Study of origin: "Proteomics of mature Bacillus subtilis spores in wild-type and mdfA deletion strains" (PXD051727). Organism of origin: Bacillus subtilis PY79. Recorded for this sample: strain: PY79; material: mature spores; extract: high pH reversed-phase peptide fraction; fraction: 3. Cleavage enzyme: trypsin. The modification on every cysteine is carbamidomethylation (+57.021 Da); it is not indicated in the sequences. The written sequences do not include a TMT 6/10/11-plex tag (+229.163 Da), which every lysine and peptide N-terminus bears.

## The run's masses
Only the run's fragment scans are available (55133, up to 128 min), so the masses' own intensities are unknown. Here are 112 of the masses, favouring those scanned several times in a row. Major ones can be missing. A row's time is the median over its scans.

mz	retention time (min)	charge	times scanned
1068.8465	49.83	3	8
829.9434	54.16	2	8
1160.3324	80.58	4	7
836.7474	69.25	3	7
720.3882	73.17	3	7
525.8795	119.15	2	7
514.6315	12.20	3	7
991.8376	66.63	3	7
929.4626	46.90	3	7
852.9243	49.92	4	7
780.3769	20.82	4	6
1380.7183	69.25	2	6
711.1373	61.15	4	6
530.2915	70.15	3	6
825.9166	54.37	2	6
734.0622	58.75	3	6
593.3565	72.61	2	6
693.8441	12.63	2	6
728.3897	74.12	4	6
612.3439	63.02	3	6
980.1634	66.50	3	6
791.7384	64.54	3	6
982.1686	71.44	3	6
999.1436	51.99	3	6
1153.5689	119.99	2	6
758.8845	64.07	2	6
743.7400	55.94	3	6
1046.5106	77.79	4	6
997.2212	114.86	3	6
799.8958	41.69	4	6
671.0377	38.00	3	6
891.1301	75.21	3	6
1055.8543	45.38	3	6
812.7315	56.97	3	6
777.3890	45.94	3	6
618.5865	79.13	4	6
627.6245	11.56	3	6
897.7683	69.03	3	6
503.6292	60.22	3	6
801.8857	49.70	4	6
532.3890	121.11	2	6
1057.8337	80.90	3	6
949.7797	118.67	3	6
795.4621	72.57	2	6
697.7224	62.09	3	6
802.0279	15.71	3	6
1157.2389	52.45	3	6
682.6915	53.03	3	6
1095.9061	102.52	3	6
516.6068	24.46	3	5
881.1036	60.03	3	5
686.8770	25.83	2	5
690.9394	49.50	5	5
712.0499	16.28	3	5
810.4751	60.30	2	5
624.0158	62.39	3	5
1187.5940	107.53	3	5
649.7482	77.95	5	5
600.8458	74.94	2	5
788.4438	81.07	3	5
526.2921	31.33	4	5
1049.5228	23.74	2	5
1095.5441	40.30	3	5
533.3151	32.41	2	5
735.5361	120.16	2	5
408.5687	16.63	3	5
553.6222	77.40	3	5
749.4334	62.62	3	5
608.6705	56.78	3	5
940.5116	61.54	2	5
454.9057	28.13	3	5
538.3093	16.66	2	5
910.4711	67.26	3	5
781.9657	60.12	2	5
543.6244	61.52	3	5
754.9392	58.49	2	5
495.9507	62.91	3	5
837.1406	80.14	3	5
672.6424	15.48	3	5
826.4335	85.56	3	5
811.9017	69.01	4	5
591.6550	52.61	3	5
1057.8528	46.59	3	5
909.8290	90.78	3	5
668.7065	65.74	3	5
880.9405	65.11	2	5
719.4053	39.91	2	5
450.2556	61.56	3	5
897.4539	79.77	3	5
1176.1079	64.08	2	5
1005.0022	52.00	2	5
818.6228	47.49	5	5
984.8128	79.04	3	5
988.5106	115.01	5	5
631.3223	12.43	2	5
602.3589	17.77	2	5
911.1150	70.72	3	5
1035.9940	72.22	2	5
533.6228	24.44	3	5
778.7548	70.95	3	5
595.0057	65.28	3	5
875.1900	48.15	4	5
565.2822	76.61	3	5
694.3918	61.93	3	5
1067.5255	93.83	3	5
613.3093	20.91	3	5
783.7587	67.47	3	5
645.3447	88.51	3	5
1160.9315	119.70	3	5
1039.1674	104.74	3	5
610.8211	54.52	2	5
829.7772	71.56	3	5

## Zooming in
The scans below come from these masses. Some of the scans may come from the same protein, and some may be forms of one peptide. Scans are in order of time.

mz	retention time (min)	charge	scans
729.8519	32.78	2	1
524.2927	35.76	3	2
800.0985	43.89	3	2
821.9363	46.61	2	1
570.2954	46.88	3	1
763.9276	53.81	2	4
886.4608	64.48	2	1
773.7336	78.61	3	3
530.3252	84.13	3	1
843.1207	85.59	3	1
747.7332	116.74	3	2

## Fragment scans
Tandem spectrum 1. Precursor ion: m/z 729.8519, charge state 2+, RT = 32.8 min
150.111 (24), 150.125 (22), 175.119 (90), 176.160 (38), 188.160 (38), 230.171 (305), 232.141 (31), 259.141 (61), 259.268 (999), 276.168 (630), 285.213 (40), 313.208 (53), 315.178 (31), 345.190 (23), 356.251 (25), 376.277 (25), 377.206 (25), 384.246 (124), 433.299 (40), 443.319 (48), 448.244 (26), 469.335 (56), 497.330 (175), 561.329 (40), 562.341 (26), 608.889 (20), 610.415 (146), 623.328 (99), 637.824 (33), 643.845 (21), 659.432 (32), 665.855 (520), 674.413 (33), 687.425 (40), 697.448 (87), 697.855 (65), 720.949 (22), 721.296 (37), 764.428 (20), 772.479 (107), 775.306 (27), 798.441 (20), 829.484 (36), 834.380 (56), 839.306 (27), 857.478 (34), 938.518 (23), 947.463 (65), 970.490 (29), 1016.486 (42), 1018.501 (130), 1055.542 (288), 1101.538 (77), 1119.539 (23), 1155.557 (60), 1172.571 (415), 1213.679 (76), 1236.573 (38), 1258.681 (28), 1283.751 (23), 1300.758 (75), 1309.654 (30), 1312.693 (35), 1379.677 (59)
Best candidate: M(ox)AILSCM(ox)DTR
Estimated confidence: very high, 99%
Protein: Putative carbonic anhydrase YtiB (ytiB, O34872)
Peak annotations:
y1	175.12
whole tag	230.17
y2-NH3	259.14
y2	276.17
b1	377.21
b2-CH4SO	384.25
b2	448.24
b3-CH4SO	497.33
b3	561.33
b4-CH4SO	610.42
b4	674.41
b5-CH4SO	697.45
precursor-CH4SO^2	697.86
y6-CH4SO	721.30
y7-CH4SO	834.38
b6-CH4SO	857.48
y8-CH4SO	947.46
y9-CH4SO	1018.50
b8-CH4SO	1119.54

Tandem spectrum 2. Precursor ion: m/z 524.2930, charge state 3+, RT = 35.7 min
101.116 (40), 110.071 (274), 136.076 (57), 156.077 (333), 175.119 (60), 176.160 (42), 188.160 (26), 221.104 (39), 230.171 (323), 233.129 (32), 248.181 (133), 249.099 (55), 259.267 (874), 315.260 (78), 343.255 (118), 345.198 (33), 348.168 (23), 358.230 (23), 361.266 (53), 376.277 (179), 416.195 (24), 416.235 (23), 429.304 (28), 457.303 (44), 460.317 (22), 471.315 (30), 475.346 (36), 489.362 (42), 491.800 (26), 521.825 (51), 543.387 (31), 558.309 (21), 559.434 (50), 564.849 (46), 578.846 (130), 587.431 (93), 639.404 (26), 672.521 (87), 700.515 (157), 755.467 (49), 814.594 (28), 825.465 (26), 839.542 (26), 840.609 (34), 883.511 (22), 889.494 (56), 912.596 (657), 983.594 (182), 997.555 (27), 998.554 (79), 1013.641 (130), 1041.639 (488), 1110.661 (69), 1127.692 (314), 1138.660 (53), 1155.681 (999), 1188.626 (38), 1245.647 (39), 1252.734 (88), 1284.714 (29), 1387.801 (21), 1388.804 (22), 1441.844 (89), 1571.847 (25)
Best candidate: KLPDENPYH
Estimated confidence: very high, 99%
Protein: Putative ribonuclease-like protein YfkH (yfkH, O34437)
Peak annotations:
immonium H	110.07
immonium Y	136.08
y1	156.08
whole tag	230.17
y3	416.20
a1	559.43
b1	587.43
a2	672.52
b2	700.52
b4	912.60
a5	1013.64
b5	1041.64
a6	1127.69
b6-NH3	1138.66
b6	1155.68
b7	1252.73

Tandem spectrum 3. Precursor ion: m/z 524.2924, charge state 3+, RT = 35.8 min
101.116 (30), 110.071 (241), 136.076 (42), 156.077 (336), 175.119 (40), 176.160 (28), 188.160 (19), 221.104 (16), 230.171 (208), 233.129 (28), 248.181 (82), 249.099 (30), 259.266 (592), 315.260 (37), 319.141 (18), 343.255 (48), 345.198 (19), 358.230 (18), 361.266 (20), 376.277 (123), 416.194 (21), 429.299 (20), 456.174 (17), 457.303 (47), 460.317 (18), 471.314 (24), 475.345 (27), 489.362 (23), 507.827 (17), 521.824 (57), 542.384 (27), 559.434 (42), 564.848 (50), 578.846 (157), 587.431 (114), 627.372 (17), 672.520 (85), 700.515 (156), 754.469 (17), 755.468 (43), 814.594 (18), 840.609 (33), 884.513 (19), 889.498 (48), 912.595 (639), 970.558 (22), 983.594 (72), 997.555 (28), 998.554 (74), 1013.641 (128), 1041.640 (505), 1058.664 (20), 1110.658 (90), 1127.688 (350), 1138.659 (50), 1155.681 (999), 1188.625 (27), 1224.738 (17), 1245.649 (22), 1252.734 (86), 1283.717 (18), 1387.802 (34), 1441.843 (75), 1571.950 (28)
Same precursor as scan 2 and at about the same time. The peaks in common include that scan's b1, b2, b4, b5, b6, b7, y1 and y3.
Best candidate: KLPDENPYH
Estimated confidence: very high, 99%
Protein: Putative ribonuclease-like protein YfkH (yfkH, O34437)
Peak annotations:
immonium H	110.07
immonium Y	136.08
y1	156.08
whole tag	230.17
y2	319.14
y3	416.19
internal PDEN	456.17
a1	559.43
b1	587.43
a2	672.52
b2	700.52
b4	912.60
a5	1013.64
b5	1041.64
a6	1127.69
b6-NH3	1138.66
b6	1155.68
a7	1224.74
b7	1252.73

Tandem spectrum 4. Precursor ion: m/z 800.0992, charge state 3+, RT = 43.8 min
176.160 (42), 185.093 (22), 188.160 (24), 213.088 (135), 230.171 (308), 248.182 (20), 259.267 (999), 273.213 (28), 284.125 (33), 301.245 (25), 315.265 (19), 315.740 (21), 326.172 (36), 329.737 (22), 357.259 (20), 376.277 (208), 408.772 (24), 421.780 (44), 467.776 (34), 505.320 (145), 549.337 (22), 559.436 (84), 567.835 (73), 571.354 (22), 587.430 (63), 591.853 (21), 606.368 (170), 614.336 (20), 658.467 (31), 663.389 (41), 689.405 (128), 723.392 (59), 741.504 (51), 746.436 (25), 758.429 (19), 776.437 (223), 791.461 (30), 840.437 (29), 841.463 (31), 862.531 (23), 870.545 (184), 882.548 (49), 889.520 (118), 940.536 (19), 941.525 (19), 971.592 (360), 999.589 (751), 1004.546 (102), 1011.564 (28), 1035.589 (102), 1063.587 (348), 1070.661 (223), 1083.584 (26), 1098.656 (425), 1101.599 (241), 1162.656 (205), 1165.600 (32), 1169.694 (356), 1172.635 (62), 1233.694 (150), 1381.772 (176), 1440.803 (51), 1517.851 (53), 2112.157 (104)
Best candidate: KAM(ox)EEVAPDLSM(ox)TEK
Estimated confidence: very high, 99%
Protein: Uncharacterized oxidoreductase YqkF (yqkF, P54569)
Peak annotations:
whole tag	230.17
internal APD	284.13
internal PDL	326.17
b2^2	329.74
y1	376.28
b4^2	467.78
y2	505.32
a1	559.44
b1	587.43
y3	606.37
b2	658.47
y4-CH4SO	689.41
b9^2	723.39
b3-CH4SO	741.50
y5-CH4SO	776.44
y5	840.44
b4-CH4SO	870.55
y6-CH4SO	889.52
b5-CH4SO	999.59
y7-CH4SO	1004.55
a5	1035.59
b5	1063.59
b6-CH4SO	1098.66
y8-CH4SO	1101.60
b6	1162.66
y8	1165.60
b7-CH4SO	1169.69
y9-CH4SO	1172.64
b7	1233.69
b9-CH4SO	1381.77

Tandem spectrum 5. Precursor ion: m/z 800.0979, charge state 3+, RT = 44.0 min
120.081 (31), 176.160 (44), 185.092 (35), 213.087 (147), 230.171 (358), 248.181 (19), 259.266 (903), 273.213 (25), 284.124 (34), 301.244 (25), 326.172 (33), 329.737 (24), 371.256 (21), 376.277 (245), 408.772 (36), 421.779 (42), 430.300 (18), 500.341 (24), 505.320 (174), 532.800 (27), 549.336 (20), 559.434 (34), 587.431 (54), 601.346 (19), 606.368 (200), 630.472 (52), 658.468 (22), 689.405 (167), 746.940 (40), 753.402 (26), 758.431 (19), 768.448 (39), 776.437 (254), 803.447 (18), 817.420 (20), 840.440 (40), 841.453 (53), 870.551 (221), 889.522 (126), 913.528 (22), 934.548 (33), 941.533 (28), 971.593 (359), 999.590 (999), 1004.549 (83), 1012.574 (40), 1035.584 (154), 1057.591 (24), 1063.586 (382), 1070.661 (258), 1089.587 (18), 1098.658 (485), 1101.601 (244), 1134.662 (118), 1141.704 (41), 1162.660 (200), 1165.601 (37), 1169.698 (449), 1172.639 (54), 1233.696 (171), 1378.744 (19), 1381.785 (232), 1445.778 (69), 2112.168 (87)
The same precursor as scan 4 and at about the same time. Recurring here: scan 4's b5, b6, b7, y1, y2, y3, y5 and y8.
Best candidate: KAM(ox)EEVAPDLSM(ox)TEK
Estimated confidence: very high, 99%
Protein: Uncharacterized oxidoreductase YqkF (yqkF, P54569)
Peak annotations:
whole tag	230.17
internal APD	284.12
internal PDL	326.17
b2^2	329.74
y1	376.28
y2	505.32
a1	559.43
b1	587.43
y3	606.37
a2	630.47
b2	658.47
y4-CH4SO	689.41
y4	753.40
y5-CH4SO	776.44
y5	840.44
b4-CH4SO	870.55
y6-CH4SO	889.52
b4	934.55
b5-CH4SO	999.59
y7-CH4SO	1004.55
b5	1063.59
b6-CH4SO	1098.66
y8-CH4SO	1101.60
a6	1134.66
b6	1162.66
y8	1165.60
b7-CH4SO	1169.70
y9-CH4SO	1172.64
b7	1233.70
b9-CH4SO	1381.79
b9	1445.78

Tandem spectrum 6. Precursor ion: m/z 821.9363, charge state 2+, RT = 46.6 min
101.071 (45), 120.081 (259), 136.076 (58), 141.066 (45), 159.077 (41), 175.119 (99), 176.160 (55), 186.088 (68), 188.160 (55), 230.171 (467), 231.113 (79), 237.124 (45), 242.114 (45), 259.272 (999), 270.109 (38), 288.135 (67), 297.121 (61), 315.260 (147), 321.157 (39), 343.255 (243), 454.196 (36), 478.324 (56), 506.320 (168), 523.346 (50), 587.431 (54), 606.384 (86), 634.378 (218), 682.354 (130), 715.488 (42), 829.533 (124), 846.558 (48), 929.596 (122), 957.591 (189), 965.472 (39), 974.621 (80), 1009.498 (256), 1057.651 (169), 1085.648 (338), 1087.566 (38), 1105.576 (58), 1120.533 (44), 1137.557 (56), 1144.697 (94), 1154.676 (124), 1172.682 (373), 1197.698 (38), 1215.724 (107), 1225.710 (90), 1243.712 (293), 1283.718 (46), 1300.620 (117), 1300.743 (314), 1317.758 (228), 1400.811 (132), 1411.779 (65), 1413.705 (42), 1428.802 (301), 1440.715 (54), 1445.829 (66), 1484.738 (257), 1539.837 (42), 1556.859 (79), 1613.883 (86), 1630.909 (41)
Best candidate: LYQPTEGSVTYR
Estimated confidence: very high, 99%
Protein: Putative oligopeptide transport ATP-binding protein YkfD (ykfD, C0SP98)
Peak annotations:
immonium Q	101.07
immonium Y	136.08
y1	175.12
whole tag	230.17
a1	315.26
y2-NH3	321.16
b1	343.26
a2	478.32
b2	506.32
a3	606.38
b3	634.38
y6	682.35
y9	1009.50
b8-H2O	1087.57
b8	1105.58
y10-NH3	1120.53
y10	1137.56
y11	1300.62

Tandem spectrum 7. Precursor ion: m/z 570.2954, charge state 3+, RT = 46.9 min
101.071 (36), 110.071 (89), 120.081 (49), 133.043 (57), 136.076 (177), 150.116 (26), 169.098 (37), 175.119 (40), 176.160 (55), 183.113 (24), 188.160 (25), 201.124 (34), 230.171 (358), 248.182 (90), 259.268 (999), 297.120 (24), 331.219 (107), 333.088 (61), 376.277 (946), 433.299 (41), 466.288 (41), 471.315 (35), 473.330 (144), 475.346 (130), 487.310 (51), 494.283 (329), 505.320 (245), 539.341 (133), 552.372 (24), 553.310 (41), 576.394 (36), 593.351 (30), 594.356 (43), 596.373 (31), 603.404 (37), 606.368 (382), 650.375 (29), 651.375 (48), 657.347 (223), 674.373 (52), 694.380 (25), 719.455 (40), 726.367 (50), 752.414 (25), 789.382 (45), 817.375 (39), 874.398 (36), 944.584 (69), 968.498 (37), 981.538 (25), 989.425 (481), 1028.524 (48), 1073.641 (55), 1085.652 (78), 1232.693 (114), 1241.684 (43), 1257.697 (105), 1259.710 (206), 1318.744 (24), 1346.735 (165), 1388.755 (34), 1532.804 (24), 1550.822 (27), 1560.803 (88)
Best candidate: unknown
Seems to contain ions of: TYYCGDITEK (3+), giving y1 376.28, b2 494.28, y2 505.32, y3 606.37, b3 657.35, y4 719.46, b4 817.38, b5 874.40, b6 989.43

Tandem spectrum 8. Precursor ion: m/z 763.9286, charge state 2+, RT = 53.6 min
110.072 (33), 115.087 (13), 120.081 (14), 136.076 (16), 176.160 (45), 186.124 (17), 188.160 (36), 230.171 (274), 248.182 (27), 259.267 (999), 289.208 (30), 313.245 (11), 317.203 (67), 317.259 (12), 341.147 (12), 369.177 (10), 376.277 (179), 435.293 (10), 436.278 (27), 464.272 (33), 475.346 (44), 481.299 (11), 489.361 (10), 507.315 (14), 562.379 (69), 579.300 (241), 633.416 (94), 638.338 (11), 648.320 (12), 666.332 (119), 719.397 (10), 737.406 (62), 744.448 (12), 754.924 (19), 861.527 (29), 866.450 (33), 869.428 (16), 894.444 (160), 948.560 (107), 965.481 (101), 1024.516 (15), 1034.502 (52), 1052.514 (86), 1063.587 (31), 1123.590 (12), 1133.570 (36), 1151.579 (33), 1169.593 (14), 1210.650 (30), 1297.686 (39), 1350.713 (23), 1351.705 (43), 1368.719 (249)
Best candidate: SFDSVEASVK
Estimated confidence: very high, 99%
Protein: Putative carbonic anhydrase YtiB (ytiB, O34872)
Peak annotations:
immonium F	120.08
whole tag	230.17
a1	289.21
b1	317.20
y1	376.28
a2	436.28
b2	464.27
y2	475.35
y3	562.38
b3	579.30
y4	633.42
a4	638.34
b4-H2O	648.32
b4	666.33
y5-H2O	744.45
precursor-H2O^2	754.92
y6	861.53
a6	866.45
b6	894.44
y7	948.56
b7	965.48
a8	1024.52
b8-H2O	1034.50
b8	1052.51
y8	1063.59
a9	1123.59
b9-H2O	1133.57
b9	1151.58
y9	1210.65

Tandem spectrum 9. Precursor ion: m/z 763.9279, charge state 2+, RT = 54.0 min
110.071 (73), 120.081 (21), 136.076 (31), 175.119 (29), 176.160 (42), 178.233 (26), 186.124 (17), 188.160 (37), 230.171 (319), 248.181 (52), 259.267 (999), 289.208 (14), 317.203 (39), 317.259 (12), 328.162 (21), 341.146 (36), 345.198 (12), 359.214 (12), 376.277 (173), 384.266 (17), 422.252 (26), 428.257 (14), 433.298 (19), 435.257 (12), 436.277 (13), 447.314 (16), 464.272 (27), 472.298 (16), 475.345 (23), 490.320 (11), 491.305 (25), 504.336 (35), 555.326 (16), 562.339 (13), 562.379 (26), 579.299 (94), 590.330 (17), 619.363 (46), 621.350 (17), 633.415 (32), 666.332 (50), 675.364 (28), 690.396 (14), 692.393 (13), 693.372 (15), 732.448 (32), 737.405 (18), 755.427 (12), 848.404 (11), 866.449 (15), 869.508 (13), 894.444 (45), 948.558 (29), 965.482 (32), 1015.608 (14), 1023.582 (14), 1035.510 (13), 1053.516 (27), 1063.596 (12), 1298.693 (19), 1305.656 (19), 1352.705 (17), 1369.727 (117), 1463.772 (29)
The same precursor as scan 8 and at about the same time. Shared peaks include scan 8's b6, b7, y1, y2, y3, y4, y7 and y8.
Best candidate: SFDSVEASVK
Estimated confidence: very high, 99%
Protein: Putative carbonic anhydrase YtiB (ytiB, O34872)
Peak annotations:
immonium F	120.08
whole tag	230.17
a1	289.21
b1	317.20
y1	376.28
a2	436.28
b2	464.27
y2	475.35
y3	562.38
b3	579.30
y4	633.42
b4	666.33
a6	866.45
b6	894.44
y7	948.56
b7	965.48
y8	1063.60

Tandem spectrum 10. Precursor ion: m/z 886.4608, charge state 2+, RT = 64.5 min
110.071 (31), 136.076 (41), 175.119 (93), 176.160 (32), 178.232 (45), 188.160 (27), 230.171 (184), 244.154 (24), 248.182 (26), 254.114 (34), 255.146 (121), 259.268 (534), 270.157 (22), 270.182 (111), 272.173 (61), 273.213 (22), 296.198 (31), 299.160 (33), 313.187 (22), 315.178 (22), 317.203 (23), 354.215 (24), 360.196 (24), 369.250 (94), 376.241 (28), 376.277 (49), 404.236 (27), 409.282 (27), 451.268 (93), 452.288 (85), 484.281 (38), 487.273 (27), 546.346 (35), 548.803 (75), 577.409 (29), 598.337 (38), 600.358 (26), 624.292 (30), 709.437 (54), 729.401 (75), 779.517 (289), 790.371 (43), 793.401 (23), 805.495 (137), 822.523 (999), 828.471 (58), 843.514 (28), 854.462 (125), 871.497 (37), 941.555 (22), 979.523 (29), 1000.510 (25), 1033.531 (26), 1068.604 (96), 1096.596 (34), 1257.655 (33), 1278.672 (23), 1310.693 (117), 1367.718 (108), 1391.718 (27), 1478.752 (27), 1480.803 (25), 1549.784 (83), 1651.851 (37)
Best candidate: SSM(ox)IEVLNSDYIR
Estimated confidence: high, 90%
Protein: Oligopeptide transport system permease protein OppB (oppB, P24138)
Peak annotations:
immonium Y	136.08
y1	175.12
whole tag	230.17
b1	317.20
a2	376.24
b2	404.24
y3	451.27
b3-CH4SO	487.27
b4-CH4SO	600.36
b5-CH4SO	729.40
b5	793.40
b6-CH4SO	828.47
precursor-CH4SO^2	854.46
b7-CH4SO	941.56
y8	979.52
b10-CH4SO	1257.66
y12-CH4SO	1391.72

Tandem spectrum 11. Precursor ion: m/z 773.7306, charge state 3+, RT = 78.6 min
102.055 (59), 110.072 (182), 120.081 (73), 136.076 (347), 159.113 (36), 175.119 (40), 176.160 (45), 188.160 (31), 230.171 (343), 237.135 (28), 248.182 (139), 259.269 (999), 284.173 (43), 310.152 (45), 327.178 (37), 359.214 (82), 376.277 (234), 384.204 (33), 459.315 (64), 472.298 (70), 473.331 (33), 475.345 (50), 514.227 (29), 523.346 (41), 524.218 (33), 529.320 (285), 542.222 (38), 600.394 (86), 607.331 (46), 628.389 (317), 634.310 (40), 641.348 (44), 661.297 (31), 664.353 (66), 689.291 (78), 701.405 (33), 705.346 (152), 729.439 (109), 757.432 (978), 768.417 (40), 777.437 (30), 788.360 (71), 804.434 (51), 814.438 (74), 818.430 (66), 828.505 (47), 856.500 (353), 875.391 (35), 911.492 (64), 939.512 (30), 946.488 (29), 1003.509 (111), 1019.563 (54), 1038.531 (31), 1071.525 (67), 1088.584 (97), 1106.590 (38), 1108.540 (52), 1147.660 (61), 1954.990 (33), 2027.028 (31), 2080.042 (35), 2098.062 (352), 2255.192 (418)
Best candidate: M(ox)EQALQGLTSFTEDM(ox)K
Estimated confidence: high, 90%
Protein: HTH-type transcriptional repressor NagR (nagR, O34817)
Peak annotations:
immonium E	102.06
immonium F	120.08
whole tag	230.17
y1	376.28
y2-CH4SO	459.32
b3	634.31
b4-CH4SO	641.35
b4	705.35
y5-CH4SO	804.43
b5	818.43
b7-CH4SO	939.51
b6	946.49
b7	1003.51
y7-CH4SO	1038.53

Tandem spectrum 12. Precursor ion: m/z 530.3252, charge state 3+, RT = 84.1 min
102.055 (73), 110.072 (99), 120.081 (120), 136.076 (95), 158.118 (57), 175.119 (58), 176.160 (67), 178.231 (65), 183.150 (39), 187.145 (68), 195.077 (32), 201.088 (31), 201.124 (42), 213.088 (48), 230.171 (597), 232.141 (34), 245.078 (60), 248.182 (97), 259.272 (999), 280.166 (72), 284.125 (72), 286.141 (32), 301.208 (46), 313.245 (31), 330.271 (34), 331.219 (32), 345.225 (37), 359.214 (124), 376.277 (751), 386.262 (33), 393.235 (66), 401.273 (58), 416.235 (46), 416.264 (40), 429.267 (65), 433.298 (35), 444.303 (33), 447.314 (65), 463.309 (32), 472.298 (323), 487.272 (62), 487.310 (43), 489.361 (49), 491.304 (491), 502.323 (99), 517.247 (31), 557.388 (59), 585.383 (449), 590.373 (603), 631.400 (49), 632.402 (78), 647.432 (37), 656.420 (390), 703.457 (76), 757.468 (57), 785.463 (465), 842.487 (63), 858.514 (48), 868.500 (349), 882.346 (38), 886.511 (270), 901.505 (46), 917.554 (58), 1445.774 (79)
Best candidate: ELIAETIVDK
Estimated confidence: very high, 99%
Protein: Uncharacterized metallophosphoesterase-like protein YydB (yydB, Q45600)
Peak annotations:
immonium E	102.06
internal AE	201.09
whole tag	230.17
a1	331.22
b1	359.21
y1	376.28
a2	444.30
b2	472.30
y2	491.30
a3	557.39
b3	585.38
y3	590.37
b4	656.42
y4	703.46
a5	757.47
b5	785.46
a6	858.51
b6-H2O	868.50
b6	886.51

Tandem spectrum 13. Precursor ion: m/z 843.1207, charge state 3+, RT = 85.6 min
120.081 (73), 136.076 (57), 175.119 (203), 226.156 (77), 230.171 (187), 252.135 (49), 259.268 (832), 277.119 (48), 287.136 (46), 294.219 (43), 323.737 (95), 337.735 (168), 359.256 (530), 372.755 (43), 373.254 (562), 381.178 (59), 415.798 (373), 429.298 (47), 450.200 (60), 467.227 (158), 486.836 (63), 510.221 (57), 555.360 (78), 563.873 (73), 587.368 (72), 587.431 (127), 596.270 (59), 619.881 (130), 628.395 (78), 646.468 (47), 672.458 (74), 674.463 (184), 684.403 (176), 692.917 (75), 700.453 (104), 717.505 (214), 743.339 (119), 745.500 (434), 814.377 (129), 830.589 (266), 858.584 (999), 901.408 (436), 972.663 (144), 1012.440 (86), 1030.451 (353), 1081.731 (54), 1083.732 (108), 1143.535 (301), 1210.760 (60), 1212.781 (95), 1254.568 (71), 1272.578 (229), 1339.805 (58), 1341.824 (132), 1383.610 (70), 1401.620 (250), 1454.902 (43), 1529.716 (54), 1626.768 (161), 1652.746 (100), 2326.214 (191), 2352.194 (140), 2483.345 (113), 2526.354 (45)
Best candidate: unknown

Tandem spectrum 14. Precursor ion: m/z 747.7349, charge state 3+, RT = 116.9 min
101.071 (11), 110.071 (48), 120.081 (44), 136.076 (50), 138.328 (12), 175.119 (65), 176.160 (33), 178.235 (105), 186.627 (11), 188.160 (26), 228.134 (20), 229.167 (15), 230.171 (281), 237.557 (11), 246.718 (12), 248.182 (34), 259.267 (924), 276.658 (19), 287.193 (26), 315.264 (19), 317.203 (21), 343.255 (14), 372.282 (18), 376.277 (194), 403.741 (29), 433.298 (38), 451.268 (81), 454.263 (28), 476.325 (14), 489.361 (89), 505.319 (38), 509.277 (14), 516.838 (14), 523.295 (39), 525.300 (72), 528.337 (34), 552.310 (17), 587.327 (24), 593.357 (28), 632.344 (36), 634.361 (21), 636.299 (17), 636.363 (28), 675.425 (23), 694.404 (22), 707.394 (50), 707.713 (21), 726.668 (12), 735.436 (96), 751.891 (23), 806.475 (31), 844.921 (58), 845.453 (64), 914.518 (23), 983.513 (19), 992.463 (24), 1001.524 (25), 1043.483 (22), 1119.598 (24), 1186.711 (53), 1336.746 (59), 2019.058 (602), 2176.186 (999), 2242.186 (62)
Best candidate: SHAPLAIGGFTDPNEEK
Estimated confidence: very high, 99%
Protein: Putative cytochrome bd menaquinol oxidase subunit I (ythA, C0SP90)
Peak annotations:
immonium H	110.07
immonium F	120.08
whole tag	230.17
b1	317.20
y1	376.28
b6^2	403.74
b2	454.26
y2	505.32
b3	525.30
y3	634.36
b5	735.44
b6	806.48
y5	845.45

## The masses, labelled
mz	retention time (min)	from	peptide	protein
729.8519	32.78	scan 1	M(ox)AILSCM(ox)DTR	ytiB
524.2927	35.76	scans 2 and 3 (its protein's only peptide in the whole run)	KLPDENPYH	yfkH (rests on one peptide)
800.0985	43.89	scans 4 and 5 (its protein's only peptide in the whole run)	KAM(ox)EEVAPDLSM(ox)TEK	yqkF (rests on one peptide)
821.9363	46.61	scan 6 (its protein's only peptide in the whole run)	LYQPTEGSVTYR	ykfD (rests on one peptide)
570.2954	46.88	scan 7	unlabelled	-
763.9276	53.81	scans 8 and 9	SFDSVEASVK	ytiB
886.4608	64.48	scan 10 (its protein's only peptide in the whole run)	SSM(ox)IEVLNSDYIR	oppB (rests on one peptide)
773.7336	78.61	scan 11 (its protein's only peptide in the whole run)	M(ox)EQALQGLTSFTEDM(ox)K	nagR (rests on one peptide)
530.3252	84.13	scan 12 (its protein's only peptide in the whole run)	ELIAETIVDK	yydB (rests on one peptide)
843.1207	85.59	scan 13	unlabelled	-
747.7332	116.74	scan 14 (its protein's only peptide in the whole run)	SHAPLAIGGFTDPNEEK	ythA (rests on one peptide)

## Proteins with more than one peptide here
- Scans 1, 8 and 9: 2 peptides of Putative carbonic anhydrase YtiB (ytiB, O34872). These scans cover residues 33-42 and 139-148 of its 187 residues.